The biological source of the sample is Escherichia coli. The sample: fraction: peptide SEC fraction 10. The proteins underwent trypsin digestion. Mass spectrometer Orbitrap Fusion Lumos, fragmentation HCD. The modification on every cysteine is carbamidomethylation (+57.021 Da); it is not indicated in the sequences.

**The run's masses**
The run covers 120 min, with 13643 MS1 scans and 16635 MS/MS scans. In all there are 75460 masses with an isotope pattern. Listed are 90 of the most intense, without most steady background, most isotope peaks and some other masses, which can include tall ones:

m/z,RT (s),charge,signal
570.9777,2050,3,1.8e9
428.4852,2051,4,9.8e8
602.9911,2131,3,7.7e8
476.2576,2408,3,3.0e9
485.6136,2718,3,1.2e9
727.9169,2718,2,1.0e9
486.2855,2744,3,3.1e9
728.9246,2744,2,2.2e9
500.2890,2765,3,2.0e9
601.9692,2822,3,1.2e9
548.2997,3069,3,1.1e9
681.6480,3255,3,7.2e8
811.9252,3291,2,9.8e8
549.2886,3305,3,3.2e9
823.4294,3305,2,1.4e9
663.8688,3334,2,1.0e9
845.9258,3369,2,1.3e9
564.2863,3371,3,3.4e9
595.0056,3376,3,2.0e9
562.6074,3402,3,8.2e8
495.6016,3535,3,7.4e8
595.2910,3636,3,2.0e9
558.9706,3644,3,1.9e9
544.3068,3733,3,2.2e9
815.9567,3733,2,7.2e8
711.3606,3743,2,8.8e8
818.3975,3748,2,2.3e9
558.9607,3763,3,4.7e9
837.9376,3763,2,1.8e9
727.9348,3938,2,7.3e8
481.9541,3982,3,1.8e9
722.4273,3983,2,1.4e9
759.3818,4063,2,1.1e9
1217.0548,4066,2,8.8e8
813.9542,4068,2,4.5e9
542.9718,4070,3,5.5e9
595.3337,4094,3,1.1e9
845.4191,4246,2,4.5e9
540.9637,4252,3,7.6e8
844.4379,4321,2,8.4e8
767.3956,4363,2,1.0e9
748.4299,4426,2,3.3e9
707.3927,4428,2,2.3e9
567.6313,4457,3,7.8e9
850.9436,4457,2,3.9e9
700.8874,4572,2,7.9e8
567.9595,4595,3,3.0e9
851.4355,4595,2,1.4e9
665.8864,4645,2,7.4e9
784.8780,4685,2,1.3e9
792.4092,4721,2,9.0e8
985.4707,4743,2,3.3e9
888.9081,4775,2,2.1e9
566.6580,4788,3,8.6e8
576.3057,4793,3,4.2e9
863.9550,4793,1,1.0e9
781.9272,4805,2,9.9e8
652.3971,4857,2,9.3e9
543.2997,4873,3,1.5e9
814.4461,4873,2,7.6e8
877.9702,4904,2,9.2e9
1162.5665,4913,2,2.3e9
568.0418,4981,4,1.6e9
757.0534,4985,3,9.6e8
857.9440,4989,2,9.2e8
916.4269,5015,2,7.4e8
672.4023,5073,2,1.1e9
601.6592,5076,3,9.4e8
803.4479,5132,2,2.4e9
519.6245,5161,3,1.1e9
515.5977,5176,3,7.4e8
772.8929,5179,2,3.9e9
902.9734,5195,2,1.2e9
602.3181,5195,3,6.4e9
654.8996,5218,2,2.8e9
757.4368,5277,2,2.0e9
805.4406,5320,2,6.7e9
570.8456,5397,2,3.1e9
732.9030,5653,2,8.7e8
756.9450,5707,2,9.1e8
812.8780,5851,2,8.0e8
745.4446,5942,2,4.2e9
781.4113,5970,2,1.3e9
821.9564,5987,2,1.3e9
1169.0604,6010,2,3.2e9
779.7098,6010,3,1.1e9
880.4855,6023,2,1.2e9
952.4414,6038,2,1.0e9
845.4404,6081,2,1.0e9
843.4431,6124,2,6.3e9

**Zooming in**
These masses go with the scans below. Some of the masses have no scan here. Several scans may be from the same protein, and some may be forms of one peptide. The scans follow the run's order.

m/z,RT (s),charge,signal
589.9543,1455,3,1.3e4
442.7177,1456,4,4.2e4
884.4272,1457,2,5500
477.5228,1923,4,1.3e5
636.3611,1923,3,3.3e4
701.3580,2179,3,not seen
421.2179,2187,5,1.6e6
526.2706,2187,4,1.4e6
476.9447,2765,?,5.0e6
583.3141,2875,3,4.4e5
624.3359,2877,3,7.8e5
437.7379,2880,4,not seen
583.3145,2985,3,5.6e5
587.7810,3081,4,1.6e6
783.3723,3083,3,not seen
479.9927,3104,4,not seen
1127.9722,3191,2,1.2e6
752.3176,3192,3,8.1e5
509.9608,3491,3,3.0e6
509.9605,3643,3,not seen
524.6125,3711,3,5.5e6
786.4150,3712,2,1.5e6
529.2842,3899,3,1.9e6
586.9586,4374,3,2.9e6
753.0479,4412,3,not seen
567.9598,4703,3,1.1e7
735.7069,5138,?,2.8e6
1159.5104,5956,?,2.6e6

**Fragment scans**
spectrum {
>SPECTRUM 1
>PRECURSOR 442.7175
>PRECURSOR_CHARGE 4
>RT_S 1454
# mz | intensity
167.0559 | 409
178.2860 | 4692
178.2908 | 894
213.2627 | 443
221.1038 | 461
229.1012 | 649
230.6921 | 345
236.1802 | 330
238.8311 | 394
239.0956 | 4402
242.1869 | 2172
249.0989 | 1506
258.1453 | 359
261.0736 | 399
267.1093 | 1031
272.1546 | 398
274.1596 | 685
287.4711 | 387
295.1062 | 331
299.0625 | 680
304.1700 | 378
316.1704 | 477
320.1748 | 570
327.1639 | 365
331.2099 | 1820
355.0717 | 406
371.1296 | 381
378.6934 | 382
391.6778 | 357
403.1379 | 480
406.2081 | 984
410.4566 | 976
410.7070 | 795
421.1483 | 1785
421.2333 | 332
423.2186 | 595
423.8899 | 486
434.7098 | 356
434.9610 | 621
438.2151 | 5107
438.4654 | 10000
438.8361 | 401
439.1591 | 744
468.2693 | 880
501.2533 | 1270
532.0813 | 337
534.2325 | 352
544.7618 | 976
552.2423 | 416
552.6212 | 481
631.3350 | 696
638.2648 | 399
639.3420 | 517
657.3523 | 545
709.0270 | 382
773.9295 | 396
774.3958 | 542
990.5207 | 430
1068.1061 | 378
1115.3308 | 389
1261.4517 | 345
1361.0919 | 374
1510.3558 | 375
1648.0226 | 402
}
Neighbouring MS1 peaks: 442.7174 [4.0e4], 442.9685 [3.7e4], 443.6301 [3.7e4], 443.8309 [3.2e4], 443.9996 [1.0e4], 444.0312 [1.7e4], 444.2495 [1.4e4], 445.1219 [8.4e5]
Assignments:
mz,ion
438.4654,precursor-NH3^4
438.2151,precursor-H2O^4
242.1869,int LK
331.2099,y3
421.1483,b4-H2O
249.0989,b2-H2O
501.2533,y13^3
267.1093,b2
406.2081,y10^3
410.4566,y14^4
544.7618,y9^2
468.2693,y4
410.7070,y14^4+i
439.1591,b4
631.3350,y5
423.2186,y7^2
774.3958,y6
316.1704,y5^2
552.2423,b5
378.6934,y6-H2O^2
258.1453,int KE
534.2325,b5-H2O
Leading candidate: EHGDLKENAE[Methyl]YHAAR[Methyl], probability 0.90

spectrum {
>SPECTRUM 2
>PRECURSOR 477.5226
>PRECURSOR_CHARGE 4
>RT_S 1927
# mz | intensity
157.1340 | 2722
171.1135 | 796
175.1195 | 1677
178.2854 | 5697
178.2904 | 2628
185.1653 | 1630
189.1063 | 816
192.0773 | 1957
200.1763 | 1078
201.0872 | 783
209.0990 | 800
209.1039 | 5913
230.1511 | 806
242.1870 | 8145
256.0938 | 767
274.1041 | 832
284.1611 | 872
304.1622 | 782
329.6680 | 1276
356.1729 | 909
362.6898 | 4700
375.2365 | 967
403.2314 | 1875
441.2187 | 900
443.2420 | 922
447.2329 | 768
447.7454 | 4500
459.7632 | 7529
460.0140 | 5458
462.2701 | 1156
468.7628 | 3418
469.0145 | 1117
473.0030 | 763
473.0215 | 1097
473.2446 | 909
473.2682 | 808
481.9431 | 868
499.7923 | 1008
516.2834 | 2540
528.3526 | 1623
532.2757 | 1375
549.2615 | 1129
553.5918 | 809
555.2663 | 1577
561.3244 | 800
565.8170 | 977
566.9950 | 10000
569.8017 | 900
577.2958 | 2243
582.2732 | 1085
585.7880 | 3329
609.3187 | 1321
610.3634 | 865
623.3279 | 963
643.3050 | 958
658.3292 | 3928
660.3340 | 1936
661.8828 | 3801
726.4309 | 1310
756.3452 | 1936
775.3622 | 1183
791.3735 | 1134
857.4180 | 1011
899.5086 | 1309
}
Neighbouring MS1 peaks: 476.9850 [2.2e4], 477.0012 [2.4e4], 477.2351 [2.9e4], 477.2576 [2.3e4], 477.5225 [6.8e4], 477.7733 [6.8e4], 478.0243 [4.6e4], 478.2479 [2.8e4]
Assignments:
mz,ion
566.9950,y15^3
459.7632,y16^4
209.1039,b2
460.0140,y16^4+i
658.3292,y6
661.8828,y12^2
175.1195,y1
899.5086,y8
329.6680,y6^2
473.0215,precursor-H2O^4
499.7923,y9^2
356.1729,b3
473.2682,precursor-NH3^4
561.3244,b10^2
447.2329,y4
Leading candidate: AHFTKPNIVIKPNANSR, probability 0.99

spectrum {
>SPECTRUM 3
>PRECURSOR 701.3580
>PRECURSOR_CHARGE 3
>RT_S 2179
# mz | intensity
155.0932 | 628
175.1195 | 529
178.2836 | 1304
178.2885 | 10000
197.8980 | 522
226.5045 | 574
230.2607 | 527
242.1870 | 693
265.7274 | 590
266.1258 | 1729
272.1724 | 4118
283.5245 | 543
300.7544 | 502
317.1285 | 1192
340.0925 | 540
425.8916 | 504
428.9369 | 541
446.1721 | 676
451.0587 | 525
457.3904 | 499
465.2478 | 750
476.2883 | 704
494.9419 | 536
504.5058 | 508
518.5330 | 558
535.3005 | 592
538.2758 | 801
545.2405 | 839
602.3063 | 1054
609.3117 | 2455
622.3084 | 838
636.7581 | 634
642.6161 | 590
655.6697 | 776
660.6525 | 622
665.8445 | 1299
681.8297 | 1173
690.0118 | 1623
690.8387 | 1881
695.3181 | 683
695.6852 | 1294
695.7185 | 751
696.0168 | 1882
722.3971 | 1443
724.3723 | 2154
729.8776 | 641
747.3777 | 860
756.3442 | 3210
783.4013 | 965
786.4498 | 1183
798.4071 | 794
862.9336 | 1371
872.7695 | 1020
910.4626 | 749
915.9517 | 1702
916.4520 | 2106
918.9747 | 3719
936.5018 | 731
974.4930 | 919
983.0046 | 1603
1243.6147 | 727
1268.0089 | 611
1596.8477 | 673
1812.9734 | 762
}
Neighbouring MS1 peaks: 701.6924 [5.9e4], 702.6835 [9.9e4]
Assignments:
mz,ion
272.1724,y2
918.9747,y15^2
609.3117,y5
916.4520,b15^2+i
696.0168,precursor-NH3^3+i
690.8387,b11^2
266.1258,b2
915.9517,b15^2
983.0046,y16^2
722.3971,y6
695.6852,precursor-NH3^3
681.8297,b11-H2O^2
974.4930,y16-NH3^2
747.3777,b12^2
622.3084,b10^2
538.2758,y4
655.6697,y16^3
910.4626,y15-NH3^2
1243.6147,b10
175.1195,y1
Leading candidate: HQLEHILNEEHIAHEPR, probability 0.99

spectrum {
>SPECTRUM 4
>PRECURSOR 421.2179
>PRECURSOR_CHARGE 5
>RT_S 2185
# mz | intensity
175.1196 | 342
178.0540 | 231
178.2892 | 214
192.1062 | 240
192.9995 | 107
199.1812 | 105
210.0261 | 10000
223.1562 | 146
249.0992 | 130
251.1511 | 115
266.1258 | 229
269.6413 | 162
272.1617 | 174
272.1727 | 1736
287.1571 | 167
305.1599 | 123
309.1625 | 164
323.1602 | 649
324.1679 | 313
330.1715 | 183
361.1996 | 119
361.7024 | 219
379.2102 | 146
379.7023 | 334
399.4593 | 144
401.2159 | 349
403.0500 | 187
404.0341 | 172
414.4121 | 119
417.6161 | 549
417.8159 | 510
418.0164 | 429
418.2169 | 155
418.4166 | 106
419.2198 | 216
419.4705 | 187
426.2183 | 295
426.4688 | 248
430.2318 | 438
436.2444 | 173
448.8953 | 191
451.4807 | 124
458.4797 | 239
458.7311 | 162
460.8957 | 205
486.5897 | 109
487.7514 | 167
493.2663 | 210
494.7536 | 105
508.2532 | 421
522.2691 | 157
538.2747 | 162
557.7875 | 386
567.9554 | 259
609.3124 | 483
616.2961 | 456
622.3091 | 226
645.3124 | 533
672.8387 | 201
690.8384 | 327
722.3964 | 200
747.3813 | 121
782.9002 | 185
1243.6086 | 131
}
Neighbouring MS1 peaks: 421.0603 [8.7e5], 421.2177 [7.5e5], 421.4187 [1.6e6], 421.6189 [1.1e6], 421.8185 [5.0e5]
The same neutral mass as scan 3, in a different charge state and at about the same time. Recurring here: that scan's b10^2, b11^2, b12^2, y1, y2, y4, y5 and y6.
Assignments:
mz,ion
272.1727,y2
323.1602,b5^2
417.6161,precursor-H2O^5
645.3124,b5
417.8159,precursor-NH3^5
609.3124,y5
616.2961,y10^2
430.2318,y7^2
418.0164,precursor-NH3^5+i
508.2532,b4
557.7875,b9^2
401.2159,y3
175.1196,y1
379.7023,b6^2
690.8384,b11^2
567.9554,b14^3
192.1062,y3-H2O^2
266.1258,b2
622.3091,b10^2
361.7024,y6^2
493.2663,b8^2
460.8957,b11^3
672.8387,y11^2
722.3964,y6
448.8953,y11^3
782.9002,b13^2
330.1715,y8^3
436.2444,b7^2
287.1571,y7^3
269.6413,y4^2
538.2747,y4
522.2691,b13^3
418.2169,precursor-NH3^5+2i
223.1562,int HI-CO
379.2102,b3
1243.6086,b10
249.0992,b2-NH3
305.1599,y5^2
747.3813,b12^2
361.1996,b3-H2O
251.1511,int HI
486.5897,y12^3
418.4166,precursor-NH3^5+3i
494.7536,y8^2
Leading candidate: HQLEHILNEEHIAHEPR, probability 0.99

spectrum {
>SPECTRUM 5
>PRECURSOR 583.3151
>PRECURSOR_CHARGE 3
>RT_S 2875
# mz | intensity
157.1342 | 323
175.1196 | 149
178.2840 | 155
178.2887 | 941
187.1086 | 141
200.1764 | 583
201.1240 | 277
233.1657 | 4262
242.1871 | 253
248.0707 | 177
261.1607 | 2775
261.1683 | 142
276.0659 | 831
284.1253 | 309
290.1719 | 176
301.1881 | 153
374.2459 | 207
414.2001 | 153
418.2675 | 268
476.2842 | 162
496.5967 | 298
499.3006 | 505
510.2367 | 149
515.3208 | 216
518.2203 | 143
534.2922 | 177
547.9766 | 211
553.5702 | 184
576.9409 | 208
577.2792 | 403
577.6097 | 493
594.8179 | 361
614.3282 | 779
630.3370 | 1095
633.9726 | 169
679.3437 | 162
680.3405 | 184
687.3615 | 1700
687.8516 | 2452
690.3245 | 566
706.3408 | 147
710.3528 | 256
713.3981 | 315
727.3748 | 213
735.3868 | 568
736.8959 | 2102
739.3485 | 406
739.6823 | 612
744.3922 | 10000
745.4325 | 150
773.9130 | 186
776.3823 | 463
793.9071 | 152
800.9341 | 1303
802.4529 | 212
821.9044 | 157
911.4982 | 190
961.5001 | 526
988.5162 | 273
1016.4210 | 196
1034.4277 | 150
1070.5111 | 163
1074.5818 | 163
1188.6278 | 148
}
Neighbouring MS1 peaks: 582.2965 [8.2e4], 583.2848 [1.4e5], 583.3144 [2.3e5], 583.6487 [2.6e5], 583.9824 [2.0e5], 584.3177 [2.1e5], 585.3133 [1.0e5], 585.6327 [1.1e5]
Assignments:
mz,ion
744.3922,y14^2
233.1657,a2
261.1607,b2
687.8516,y13^2
800.9341,y15^2
630.3370,y12^2
735.3868,y14-H2O^2
961.5001,y9
776.3823,y7
594.8179,y11^2
496.5967,y14^3
201.1240,y3-NH3^2
418.2675,y3
374.2459,b3
534.2922,y15^3
290.1719,y2
1074.5818,y10
414.2001,int LDAN
1188.6278,y11
Leading candidate: FLLDANLGKGEGDKE[Methyl]K, probability 0.85

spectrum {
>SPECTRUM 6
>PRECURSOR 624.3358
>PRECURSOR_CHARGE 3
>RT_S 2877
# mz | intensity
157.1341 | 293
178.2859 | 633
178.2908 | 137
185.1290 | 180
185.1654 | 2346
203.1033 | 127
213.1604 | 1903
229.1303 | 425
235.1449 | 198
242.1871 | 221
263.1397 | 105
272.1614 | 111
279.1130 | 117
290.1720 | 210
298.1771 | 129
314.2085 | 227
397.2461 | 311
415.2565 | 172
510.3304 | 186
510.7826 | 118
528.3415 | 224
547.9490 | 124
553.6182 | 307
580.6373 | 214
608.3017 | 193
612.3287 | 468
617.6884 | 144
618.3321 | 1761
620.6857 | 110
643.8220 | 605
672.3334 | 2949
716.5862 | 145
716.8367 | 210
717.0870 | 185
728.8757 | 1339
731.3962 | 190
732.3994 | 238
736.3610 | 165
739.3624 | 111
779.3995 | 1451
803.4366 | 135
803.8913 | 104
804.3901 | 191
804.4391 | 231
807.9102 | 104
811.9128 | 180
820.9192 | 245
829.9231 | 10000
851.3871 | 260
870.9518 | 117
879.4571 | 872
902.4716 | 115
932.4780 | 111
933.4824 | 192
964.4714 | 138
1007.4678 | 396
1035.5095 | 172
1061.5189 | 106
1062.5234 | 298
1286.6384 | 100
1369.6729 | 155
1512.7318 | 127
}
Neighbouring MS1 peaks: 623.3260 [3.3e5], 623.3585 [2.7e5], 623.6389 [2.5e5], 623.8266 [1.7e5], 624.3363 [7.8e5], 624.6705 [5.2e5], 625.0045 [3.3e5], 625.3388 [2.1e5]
Assignments:
mz,ion
829.9231,y15^2
672.3334,y12^2
185.1654,a2
213.1604,b2
618.3321,precursor-H2O^3
779.3995,y14^2
728.8757,y13^2
879.4571,y16^2
643.8220,y11^2
397.2461,b4-H2O
553.6182,y15^3
820.9192,y15-H2O^2
314.2085,b3
528.3415,b5
290.1720,y2
510.3304,b5-H2O
415.2565,b4
203.1033,int TT
870.9518,y16-NH3^2
902.4716,y7
272.1614,y2-H2O
1286.6384,y11
Leading candidate: IVTTLGPATDRDNNLE[Methyl]K, probability 0.90

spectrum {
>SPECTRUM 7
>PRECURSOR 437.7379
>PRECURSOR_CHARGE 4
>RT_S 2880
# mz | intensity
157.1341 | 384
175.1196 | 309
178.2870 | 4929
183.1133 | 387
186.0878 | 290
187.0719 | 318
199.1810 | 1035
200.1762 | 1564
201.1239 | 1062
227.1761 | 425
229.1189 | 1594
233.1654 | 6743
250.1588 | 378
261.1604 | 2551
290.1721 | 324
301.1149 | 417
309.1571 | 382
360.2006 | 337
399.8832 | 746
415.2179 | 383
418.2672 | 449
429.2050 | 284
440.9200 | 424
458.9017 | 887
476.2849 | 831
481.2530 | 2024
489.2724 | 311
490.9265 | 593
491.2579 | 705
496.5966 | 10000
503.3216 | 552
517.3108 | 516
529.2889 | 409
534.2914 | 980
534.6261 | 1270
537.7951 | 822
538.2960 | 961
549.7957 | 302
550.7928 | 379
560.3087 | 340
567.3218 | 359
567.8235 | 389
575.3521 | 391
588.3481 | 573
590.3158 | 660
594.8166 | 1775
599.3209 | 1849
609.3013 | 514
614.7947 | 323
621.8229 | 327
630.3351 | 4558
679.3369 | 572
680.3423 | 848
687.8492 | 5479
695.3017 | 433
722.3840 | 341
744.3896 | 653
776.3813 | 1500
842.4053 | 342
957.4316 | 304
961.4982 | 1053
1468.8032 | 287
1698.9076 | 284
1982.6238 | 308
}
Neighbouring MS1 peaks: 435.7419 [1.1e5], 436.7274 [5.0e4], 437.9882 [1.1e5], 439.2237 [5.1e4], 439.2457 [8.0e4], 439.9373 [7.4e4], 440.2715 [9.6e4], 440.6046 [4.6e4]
The same neutral mass as scan 5, in a different charge state and at about the same time. Shared peaks include scan 5's y7, y9, y11^2, y12^2, y13^2, y14^2, y14^3 and y15^3.
Assignments:
mz,ion
496.5966,y14^3
233.1654,a2
687.8492,y13^2
630.3351,y12^2
261.1604,b2
481.2530,y9^2
599.3209,b12-H2O^2
594.8166,y11^2
229.1189,int LD
776.3813,y7
534.6261,y15^3+i
201.1239,y3-NH3^2
961.4982,y9
199.1810,int LL-CO
534.2914,y15^3
538.2960,y10^2+i
458.9017,y13^3
537.7951,y10^2
590.3158,y5
744.3896,y14^2
679.3369,y13-NH3^2
418.2672,y3
227.1761,int LL
301.1149,int DAN
560.3087,b5
621.8229,y12-NH3^2
290.1721,y2
187.0719,int DA
489.2724,b4
186.0878,int AN
Leading candidate: FLLDANLGKGEGDKE[Methyl]K, probability 0.90

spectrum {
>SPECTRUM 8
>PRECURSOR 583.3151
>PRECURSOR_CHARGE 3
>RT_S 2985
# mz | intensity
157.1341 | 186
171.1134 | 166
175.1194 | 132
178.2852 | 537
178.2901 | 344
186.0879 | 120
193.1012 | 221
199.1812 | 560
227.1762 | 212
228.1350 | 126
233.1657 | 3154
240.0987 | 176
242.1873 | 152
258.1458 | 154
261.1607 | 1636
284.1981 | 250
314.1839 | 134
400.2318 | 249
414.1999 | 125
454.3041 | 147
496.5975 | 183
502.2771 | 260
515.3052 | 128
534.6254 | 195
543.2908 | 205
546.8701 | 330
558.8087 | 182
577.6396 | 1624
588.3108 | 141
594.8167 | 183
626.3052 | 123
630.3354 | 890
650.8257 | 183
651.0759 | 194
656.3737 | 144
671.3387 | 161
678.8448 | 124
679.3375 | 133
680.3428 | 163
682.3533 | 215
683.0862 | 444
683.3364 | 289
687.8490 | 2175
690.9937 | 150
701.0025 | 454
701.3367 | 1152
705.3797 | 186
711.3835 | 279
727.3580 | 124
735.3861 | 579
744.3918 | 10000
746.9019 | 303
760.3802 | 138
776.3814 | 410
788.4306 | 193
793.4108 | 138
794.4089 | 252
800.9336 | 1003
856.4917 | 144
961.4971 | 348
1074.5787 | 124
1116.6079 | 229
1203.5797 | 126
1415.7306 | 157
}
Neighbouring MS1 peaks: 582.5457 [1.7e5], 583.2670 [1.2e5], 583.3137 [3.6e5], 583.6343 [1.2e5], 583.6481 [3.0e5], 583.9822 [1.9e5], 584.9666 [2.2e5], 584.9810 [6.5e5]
The same precursor as scan 5, but 2 min later. A modification may sit on another residue here, which would move the fragments between the two sites. Shared peaks include that scan's y9, y10, y11^2, y12^2, y13^2, y14^2, y14^3 and y15^2.
Assignments:
mz,ion
744.3918,y14^2
233.1657,a2
687.8490,y13^2
261.1607,b2
577.6396,precursor-NH3^3
800.9336,y15^2
630.3354,y12^2
735.3861,y14-H2O^2
199.1812,int LL-CO
776.3814,y7
961.4971,y9
227.1762,int LL
594.8167,y11^2
496.5975,y14^3
171.1134,int LG
258.1458,y2-H2O
679.3375,y13-NH3^2
228.1350,int NL
414.1999,int LDAN
678.8448,y13-H2O^2
1074.5787,y10
186.0879,int AN
Leading candidate: FLLDANLGKGE[Methyl]GDKEK, probability 0.50; or FLLDANLGKGEGD[Methyl]KEK, probability 0.20; or FLLDANLGKGEGDK[Methyl]EK, probability 0.05; or FLLDANLGKGEGDKE[Methyl]K, probability 0.05

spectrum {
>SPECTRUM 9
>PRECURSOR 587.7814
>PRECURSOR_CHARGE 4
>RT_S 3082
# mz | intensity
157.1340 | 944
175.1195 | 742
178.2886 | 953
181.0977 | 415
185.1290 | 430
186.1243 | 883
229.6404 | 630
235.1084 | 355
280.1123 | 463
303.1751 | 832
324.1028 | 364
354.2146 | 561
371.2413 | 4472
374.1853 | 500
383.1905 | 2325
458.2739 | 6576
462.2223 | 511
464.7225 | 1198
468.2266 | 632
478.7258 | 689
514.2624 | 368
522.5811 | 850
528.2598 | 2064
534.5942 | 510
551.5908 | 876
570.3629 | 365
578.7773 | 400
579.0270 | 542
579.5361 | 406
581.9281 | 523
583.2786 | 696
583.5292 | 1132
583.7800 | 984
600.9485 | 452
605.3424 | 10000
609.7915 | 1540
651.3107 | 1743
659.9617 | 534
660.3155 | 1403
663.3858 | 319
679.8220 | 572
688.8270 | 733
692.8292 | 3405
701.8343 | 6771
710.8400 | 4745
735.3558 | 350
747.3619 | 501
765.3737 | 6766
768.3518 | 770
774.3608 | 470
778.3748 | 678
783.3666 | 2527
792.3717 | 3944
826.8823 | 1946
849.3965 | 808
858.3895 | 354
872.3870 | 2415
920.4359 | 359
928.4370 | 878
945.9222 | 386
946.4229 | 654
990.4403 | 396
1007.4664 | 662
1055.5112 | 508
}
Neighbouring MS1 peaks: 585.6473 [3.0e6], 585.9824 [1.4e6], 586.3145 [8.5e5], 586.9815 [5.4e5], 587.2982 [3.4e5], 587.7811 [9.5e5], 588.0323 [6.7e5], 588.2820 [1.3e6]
Assignments:
mz,ion
605.3424,y5
701.8343,b12-H2O^2
765.3737,y6
458.2739,y4
710.8400,b12^2
371.2413,y3
792.3717,b13^2
783.3666,b13-H2O^2
872.3870,b14^2
383.1905,y6^2
528.2598,b9^2
651.3107,b11-H2O^2
609.7915,b10^2
660.3155,b11^2
464.7225,y7^2
583.5292,precursor-NH3^4
583.7800,precursor-NH3^4+i
186.1243,y3^2
928.4370,y7
303.1751,y5^2
175.1195,y1
583.2786,precursor-H2O^4
478.7258,b8^2
946.4229,b15^2+i
229.6404,y4^2
354.2146,y3-NH3
659.9617,b16^3
581.9281,b14^3
1055.5112,b9
747.3619,y6-H2O
374.1853,y6-H2O^2
945.9222,b15^2
324.1028,int YC
235.1084,int FS
Leading candidate: CGKPFTHQVYTTYCFSPVR, probability 0.99

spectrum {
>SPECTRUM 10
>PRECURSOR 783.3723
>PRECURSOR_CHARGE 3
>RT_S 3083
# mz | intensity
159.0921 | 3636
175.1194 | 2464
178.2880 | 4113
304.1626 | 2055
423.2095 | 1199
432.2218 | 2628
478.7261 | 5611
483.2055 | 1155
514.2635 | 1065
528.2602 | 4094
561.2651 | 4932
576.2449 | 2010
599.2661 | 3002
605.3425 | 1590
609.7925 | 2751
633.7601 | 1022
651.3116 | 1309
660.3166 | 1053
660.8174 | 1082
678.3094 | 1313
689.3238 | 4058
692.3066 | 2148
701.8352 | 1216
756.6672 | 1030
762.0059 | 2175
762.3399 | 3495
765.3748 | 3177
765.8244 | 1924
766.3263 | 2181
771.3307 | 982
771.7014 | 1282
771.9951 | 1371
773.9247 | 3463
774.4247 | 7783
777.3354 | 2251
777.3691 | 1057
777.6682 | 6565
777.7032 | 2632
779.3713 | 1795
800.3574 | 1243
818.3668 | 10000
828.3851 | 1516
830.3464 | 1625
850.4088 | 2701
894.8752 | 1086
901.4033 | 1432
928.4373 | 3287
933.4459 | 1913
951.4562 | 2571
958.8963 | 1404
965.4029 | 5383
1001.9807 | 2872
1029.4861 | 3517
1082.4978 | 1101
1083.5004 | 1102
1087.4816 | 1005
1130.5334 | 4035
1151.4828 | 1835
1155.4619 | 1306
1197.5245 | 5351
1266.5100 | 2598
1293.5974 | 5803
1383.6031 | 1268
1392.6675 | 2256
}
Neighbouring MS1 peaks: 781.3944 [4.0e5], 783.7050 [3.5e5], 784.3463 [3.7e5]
The same neutral mass as scan 9, at another charge and at about the same time. Recurring here: scan 9's b8^2, b9^2, b10^2, b11^2, y1, y5, y6 and y7.
Assignments:
mz,ion
1293.5974,y10
478.7261,b8^2
528.2602,b9^2
1130.5334,y9
1029.4861,y8
928.4373,y7
765.3748,y6
1001.9807,y16^2
609.7925,b10^2
777.7032,precursor-NH3^3
175.1194,y1
1392.6675,y11
605.3425,y5
828.3851,b7
651.3116,b11-H2O^2
701.8352,b12-H2O^2
660.8174,b11^2+i
777.3691,precursor-H2O^3
660.3166,b11^2
Leading candidate: CGKPFTHQVYTTYCFSPVR, probability 0.99
Probably mixed in: IGEVHDGAATMDWM[Oxidation]EQEQER (3+), giving y2 304.1626, y3 432.2218, y4 561.2651, y5 689.3238, b8 779.3713, y6 818.3668, b9 850.4088, b10 951.4562, y7 965.4029, b11 1082.4978, y8 1151.4828, b12 1197.5245, y9 1266.5100, b13 1383.6031

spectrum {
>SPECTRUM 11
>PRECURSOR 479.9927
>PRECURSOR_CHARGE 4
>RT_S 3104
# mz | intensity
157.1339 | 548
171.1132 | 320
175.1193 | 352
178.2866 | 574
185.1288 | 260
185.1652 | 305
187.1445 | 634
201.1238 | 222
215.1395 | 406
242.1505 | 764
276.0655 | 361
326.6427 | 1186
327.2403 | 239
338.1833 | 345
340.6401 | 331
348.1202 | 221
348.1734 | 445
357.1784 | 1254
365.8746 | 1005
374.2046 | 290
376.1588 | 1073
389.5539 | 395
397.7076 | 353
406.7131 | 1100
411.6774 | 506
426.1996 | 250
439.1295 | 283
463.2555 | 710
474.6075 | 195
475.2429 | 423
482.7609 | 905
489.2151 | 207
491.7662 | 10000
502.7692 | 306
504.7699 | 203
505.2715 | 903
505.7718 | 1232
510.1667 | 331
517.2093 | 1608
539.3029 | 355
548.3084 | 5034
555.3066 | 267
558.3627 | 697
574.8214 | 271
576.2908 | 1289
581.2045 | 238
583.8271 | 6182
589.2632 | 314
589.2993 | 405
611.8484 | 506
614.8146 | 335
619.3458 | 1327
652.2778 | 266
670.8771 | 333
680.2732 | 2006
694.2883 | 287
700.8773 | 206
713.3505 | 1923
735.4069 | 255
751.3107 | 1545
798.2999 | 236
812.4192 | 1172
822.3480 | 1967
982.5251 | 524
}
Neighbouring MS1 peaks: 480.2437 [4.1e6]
Assignments:
mz,ion
491.7662,y8^2
583.8271,y10^2
548.3084,y9^2
680.2732,b5
822.3480,b7
713.3505,y5
517.2093,b4
751.3107,b6
619.3458,y11^2
576.2908,y4
357.1784,b3
812.4192,y6
406.7131,y6^2
365.8746,y9^3
482.7609,y8-H2O^2
242.1505,b2
463.2555,y7^2
157.1339,int AL-CO
982.5251,y8
348.1734,y5-H2O^2
475.2429,y3
389.5539,y10^3
276.0655,int DC
539.3029,y9-H2O^2
397.7076,y6-H2O^2
175.1193,y1
338.1833,y2
510.1667,int DCYA
171.1132,int LG
439.1295,int DCY
574.8214,y10-H2O^2
652.2778,a5
185.1288,int AL
489.2151,a4
700.8773,y12^2
Leading candidate: LQDCYAALGIVHTHYR, probability 0.99

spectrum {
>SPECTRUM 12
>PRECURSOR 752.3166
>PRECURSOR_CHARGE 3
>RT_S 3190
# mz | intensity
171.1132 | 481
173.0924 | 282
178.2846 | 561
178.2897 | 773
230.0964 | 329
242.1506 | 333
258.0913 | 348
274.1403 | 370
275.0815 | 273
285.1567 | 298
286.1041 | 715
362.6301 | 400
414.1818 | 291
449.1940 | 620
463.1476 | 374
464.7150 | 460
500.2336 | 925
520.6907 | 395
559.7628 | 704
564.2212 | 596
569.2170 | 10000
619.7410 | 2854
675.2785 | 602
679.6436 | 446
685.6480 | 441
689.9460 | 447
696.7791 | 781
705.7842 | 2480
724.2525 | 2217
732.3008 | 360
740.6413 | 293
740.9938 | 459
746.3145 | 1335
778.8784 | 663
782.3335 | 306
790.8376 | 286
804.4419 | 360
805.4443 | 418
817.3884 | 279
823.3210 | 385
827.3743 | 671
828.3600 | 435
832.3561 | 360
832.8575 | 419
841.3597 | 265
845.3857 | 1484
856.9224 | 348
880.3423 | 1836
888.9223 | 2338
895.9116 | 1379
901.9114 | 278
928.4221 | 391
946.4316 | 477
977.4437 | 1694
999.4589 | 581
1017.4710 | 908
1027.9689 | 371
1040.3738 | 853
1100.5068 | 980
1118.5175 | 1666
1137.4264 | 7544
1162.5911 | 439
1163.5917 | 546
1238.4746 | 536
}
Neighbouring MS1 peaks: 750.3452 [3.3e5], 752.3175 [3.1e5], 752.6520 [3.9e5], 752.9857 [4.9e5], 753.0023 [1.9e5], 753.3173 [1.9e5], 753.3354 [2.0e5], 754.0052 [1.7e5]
Assignments:
mz,ion
569.2170,y9^2
1137.4264,y9
619.7410,y10^2
705.7842,y12^2
724.2525,y5
880.3423,y7
1118.5175,b11
845.3857,b8
746.3145,precursor-H2O^3
1100.5068,b11-H2O
1017.4710,b10
1040.3738,y8
696.7791,y12-H2O^2
827.3743,b8-H2O
449.1940,y3
675.2785,b6
564.2212,y4
999.4589,b10-H2O
1238.4746,y10
171.1132,b2
946.4316,b9
828.3600,b8-NH3
832.8575,y15-H2O^2+i
362.6301,y5^2
520.6907,y8^2
928.4221,b9-H2O
823.3210,y6
274.1403,int TAT
832.3561,y15-H2O^2
732.3008,b7
258.0913,int PC
230.0964,int PC-CO
285.1567,b3
414.1818,int PCGV
790.8376,y14^2
173.0924,int TA
817.3884,a8
275.0815,int NC
841.3597,y15^2
Leading candidate: GLNCETGITATPCGVCDNCR, probability 0.99

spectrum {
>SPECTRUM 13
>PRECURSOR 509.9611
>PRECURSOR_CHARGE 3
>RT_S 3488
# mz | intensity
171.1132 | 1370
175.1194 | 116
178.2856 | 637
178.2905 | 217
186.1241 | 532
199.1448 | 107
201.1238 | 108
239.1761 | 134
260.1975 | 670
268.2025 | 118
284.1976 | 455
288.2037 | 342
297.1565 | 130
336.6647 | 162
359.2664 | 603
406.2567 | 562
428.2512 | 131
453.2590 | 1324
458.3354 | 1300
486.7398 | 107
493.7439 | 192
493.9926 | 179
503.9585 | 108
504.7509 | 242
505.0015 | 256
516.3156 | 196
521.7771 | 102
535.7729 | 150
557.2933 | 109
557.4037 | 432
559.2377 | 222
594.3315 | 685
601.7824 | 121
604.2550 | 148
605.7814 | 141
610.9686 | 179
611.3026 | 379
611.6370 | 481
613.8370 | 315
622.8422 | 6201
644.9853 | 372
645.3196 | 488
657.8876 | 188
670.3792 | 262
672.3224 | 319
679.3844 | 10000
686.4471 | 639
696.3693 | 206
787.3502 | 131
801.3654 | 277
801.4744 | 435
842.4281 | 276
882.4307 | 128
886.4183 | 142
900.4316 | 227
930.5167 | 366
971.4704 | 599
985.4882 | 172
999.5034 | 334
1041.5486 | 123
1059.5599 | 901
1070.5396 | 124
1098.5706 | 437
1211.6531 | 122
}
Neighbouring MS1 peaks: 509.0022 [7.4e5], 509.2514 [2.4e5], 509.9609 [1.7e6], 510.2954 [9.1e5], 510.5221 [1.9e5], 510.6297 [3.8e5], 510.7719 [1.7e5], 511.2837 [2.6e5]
Assignments: none made
Leading candidate: unknown

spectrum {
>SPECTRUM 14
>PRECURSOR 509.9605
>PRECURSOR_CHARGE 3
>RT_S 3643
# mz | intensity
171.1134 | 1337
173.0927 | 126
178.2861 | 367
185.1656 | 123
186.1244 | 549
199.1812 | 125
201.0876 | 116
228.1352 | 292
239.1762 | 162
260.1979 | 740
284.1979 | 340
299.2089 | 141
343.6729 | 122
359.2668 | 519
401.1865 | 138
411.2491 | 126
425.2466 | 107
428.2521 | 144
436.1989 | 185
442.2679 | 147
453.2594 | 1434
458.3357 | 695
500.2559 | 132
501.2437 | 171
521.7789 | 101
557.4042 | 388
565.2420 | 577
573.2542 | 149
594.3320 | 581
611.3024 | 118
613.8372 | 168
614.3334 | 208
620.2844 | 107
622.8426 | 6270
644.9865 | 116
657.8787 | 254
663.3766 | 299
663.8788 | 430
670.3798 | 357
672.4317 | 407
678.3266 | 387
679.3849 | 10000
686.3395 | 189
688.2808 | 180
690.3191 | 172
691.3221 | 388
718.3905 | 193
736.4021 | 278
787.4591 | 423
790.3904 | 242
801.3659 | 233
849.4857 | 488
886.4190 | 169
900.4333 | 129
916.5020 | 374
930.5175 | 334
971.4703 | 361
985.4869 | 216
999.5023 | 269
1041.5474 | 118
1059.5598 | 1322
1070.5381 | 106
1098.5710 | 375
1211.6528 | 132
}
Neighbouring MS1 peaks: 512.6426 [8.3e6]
Assignments:
mz,ion
679.3849,y12^2
622.8426,y11^2
453.2594,y12^3
171.1134,b2
1059.5598,y9
260.1979,y2
458.3357,y4
594.3320,y10^2
186.1244,int GK
359.2668,y3
787.4591,y7
672.4317,y6
557.4042,y5
916.5020,y8
971.4703,b9
670.3798,y12-H2O^2
284.1979,b3
614.3334,y11-NH3^2
613.8372,y11-H2O^2
442.2679,int IGKE[Methyl]
299.2089,int IGK
1041.5474,y9-H2O
1070.5381,b10
Leading candidate: GLIGKE[Methyl]EDDVVVIK, probability 0.45; or GLIGKEE[Methyl]DDVVVIK, probability 0.40

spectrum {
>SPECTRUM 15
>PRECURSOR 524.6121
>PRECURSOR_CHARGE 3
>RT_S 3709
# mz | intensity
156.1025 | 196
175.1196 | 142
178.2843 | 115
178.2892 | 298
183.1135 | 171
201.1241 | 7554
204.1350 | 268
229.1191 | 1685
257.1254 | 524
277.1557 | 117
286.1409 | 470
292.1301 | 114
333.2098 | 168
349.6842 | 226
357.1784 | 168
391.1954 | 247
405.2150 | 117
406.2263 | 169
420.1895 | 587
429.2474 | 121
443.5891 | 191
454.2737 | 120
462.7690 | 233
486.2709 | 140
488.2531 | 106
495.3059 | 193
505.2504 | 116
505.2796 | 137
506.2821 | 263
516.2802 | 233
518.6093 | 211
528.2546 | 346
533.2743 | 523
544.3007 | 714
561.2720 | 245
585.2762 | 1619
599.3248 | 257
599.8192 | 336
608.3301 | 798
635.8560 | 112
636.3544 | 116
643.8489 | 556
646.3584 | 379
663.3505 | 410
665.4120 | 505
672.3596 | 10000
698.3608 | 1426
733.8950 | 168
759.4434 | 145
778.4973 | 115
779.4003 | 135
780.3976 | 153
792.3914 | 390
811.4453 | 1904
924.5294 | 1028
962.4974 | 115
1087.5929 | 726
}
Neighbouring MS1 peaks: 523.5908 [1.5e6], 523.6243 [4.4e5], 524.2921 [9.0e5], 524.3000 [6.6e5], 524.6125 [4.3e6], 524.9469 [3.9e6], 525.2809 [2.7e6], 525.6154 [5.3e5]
Assignments:
mz,ion
672.3596,y12^2
201.1241,a2
811.4453,y7
229.1191,b2
585.2762,y5
698.3608,y6
924.5294,y8
608.3301,y10^2
1087.5929,y9
544.3007,y9^2
420.1895,int GAQY
643.8489,y11^2
257.1254,int GAQ
286.1409,b3
663.3505,y12-H2O^2
528.2546,y4
599.8192,y10-NH3^2
599.3248,y10-H2O^2
391.1954,y3
462.7690,y8^2
349.6842,y6^2
518.6093,precursor-H2O^3
406.2263,y7^2
357.1784,b4
175.1196,y1
486.2709,y13^3
277.1557,int YI
405.2150,int QYI
292.1301,int QY
Leading candidate: DIGAQYIIIGHSER, probability 0.99

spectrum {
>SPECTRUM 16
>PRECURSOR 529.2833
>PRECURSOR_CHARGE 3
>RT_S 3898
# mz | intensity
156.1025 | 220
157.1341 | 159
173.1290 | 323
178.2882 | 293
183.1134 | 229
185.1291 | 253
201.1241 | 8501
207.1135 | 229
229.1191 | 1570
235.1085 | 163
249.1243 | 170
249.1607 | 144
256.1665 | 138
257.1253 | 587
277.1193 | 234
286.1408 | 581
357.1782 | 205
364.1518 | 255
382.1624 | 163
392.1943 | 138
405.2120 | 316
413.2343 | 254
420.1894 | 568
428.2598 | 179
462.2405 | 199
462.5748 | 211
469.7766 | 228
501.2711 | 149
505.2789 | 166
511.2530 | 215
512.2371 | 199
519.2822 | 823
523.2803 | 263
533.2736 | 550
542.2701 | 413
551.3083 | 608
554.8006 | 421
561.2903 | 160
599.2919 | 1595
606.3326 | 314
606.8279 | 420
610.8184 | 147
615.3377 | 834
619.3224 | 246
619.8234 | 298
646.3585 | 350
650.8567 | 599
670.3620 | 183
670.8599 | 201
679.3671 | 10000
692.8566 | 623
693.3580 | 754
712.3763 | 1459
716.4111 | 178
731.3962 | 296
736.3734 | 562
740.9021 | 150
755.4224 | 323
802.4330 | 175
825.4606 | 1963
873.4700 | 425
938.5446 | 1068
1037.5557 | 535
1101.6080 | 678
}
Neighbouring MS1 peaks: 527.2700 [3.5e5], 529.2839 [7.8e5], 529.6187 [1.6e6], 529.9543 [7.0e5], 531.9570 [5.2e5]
Against scan 15, this peptide measures about 14.01 Da heavier. Shared peaks include that scan's b2, b3 and b4. Moved by the same mass: scan 15's y3 to 405.2120, y4 to 542.2701, y5 to 599.2919, y6 to 712.3763, y7 to 825.4606.
Assignments:
mz,ion
679.3671,y12^2
201.1241,a2
825.4606,y7
599.2919,y5
229.1191,b2
712.3763,y6
938.5446,y8
615.3377,y10^2
1101.6080,y9
551.3083,y9^2
650.8567,y11^2
257.1253,int GAQ
286.1408,b3
420.1894,int GAQY
606.8279,y10-NH3^2
542.2701,y4
405.2120,y3
606.3326,y10-H2O^2
523.2803,precursor-H2O^3
413.2343,y7^2
469.7766,y8^2
357.1782,b4
670.8599,y12-NH3^2
670.3620,y12-H2O^2
Leading candidate: DIGAQYIIIGHSE[Methyl]R, probability 0.85

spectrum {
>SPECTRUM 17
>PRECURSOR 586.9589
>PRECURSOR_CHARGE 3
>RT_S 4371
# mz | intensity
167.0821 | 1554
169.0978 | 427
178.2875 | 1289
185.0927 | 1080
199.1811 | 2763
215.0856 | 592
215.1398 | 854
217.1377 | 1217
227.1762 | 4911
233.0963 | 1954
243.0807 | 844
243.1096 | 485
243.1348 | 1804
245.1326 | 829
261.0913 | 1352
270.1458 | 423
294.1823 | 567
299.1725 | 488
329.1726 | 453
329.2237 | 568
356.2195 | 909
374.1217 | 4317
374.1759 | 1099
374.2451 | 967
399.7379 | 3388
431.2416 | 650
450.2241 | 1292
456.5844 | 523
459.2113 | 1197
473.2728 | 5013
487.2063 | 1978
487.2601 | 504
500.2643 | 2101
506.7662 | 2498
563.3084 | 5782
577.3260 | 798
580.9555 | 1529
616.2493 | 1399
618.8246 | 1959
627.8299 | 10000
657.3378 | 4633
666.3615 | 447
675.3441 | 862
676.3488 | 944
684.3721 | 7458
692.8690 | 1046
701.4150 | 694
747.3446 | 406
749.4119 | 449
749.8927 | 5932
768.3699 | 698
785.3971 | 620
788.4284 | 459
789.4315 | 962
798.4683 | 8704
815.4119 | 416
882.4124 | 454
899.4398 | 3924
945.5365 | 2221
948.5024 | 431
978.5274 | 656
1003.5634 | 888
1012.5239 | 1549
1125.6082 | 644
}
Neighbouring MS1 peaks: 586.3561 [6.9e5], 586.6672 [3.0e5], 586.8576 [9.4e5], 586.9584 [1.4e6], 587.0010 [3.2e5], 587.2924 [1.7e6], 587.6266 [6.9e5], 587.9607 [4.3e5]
Assignments:
mz,ion
627.8299,y10^2
684.3721,y11^2
749.8927,y12^2
563.3084,y9^2
227.1762,int LI
657.3378,y5
374.1217,b3-H2O
899.4398,y7
199.1811,int LI-CO
506.7662,y8^2
500.2643,y12^3
487.2063,b4-H2O
618.8246,y10-H2O^2
233.0963,a2
243.1348,int LE
1012.5239,y8
580.9555,precursor-H2O^3
616.2493,b5-H2O
261.0913,b2
450.2241,y7^2
217.1377,int ML-CO
374.1759,int MLE
356.2195,int LEL
215.1398,int LE-CO
243.0807,b2-H2O
245.1326,int ML
768.3699,y6-NH3
431.2416,y3
1125.6082,y9
785.3971,y6
294.1823,y2
456.5844,y11^3
487.2601,int MLEL
243.1096,int NQ
882.4124,y7-NH3
329.1726,y5^2
815.4119,y13^2
747.3446,b6
Leading candidate: EMMLELINQPEHFK, probability 0.99

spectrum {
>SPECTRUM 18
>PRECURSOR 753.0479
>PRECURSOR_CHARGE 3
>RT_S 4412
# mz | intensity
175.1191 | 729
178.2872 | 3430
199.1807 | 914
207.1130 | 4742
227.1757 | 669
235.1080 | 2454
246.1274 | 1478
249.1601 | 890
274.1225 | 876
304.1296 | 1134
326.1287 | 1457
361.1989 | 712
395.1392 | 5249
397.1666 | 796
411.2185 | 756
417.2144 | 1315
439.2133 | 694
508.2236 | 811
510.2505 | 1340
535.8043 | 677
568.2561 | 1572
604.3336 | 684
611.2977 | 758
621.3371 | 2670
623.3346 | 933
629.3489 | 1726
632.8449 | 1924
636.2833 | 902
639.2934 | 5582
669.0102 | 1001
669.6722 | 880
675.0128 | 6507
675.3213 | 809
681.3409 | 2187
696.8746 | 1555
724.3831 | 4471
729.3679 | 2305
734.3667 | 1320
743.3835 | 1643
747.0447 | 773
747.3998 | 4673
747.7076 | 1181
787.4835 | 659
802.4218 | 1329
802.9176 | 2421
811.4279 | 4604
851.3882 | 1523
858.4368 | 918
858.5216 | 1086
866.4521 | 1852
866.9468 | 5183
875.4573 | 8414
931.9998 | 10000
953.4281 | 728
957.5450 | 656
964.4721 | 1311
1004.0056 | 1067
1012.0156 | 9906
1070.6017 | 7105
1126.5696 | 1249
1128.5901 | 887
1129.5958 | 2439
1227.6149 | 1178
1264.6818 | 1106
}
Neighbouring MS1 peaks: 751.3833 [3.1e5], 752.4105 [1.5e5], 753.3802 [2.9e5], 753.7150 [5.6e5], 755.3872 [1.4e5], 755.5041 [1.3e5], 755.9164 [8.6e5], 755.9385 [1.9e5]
Assignments:
mz,ion
931.9998,y16^2
1012.0156,y17^2
875.4573,y15^2
1070.6017,y9
675.0128,y17^3
395.1392,b3
866.9468,y15-NH3^2
207.1130,a2
747.3998,y13^2
811.4279,y14^2
235.1080,b2
802.9176,y14-NH3^2
729.3679,y18^3
632.8449,y11^2
866.4521,y15-H2O^2
696.8746,y12^2
246.1274,int CL-CO
802.4218,y14-H2O^2
1264.6818,y11
858.5216,y7
199.1807,int LL-CO
636.2833,b5
274.1225,int CL
508.2236,b4
747.0447,precursor-H2O^3
175.1191,y1
361.1989,y2
604.3336,y10^2
535.8043,y9^2
227.1757,int LL
787.4835,y6
Leading candidate: AYCLQQTQGHPDASLLLWR, probability 0.99

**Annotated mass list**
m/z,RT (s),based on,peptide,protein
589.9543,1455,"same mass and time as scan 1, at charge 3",EHGDLKENAE[Methyl]YHAAR[Methyl],greA
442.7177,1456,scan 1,EHGDLKENAE[Methyl]YHAAR[Methyl],greA
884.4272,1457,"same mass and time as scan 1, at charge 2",EHGDLKENAE[Methyl]YHAAR[Methyl],greA
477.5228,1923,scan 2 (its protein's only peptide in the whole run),AHFTKPNIVIKPNANSR,dmsB (or a close relative) (rests on one peptide)
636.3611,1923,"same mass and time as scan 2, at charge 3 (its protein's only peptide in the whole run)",AHFTKPNIVIKPNANSR,dmsB (or a close relative) (rests on one peptide)
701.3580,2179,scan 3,HQLEHILNEEHIAHEPR,dnaX
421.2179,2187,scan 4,HQLEHILNEEHIAHEPR,dnaX
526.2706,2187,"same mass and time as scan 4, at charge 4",HQLEHILNEEHIAHEPR,dnaX
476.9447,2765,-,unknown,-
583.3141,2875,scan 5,FLLDANLGKGEGDKE[Methyl]K,pykA
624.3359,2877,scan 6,IVTTLGPATDRDNNLE[Methyl]K,pykA
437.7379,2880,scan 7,FLLDANLGKGEGDKE[Methyl]K,pykA
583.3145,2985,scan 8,FLLDANLGKGE[Methyl]GDKEK (site uncertain),pykA
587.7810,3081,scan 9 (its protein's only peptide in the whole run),CGKPFTHQVYTTYCFSPVR,yceD (rests on one peptide)
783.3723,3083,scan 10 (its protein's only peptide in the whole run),CGKPFTHQVYTTYCFSPVR,yceD (rests on one peptide)
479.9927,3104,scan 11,LQDCYAALGIVHTHYR,relA
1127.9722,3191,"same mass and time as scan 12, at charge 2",GLNCETGITATPCGVCDNCR,dnaX
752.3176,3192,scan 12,GLNCETGITATPCGVCDNCR,dnaX
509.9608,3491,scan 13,unknown,-
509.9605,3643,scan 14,GLIGKE[Methyl]EDDVVVIK (site uncertain),greA
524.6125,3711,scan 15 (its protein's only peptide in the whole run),DIGAQYIIIGHSER,tpiA (rests on one peptide)
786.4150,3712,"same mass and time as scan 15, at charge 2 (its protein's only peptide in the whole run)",DIGAQYIIIGHSER,tpiA (rests on one peptide)
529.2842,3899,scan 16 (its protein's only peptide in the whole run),DIGAQYIIIGHSE[Methyl]R,tpiA (rests on one peptide)
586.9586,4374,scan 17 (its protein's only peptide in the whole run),EMMLELINQPEHFK,roxA (rests on one peptide)
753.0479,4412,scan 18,AYCLQQTQGHPDASLLLWR,relA
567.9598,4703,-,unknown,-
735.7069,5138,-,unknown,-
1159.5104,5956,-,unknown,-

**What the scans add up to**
- Scans 1 and 14: 2 peptides of Transcription elongation factor GreA (greA, P0A6W7). These scans cover residues 38-52 and 129-142 of its 158 residues.
- Scans 3, 4 and 12: 2 peptides of DNA polymerase III subunit tau (dnaX, P06710). These scans cover residues 61-80 and 185-201 of its 643 residues.
- Scans 5, 6, 7 and 8: 2 peptides of Pyruvate kinase II (pykA, P21599). These scans cover residues 10-26 and 94-109 of its 480 residues.
- Scans 11 and 18: 2 peptides of GTP pyrophosphokinase (relA, P0AG22). These scans cover residues 40-58 and 286-301 of its 744 residues.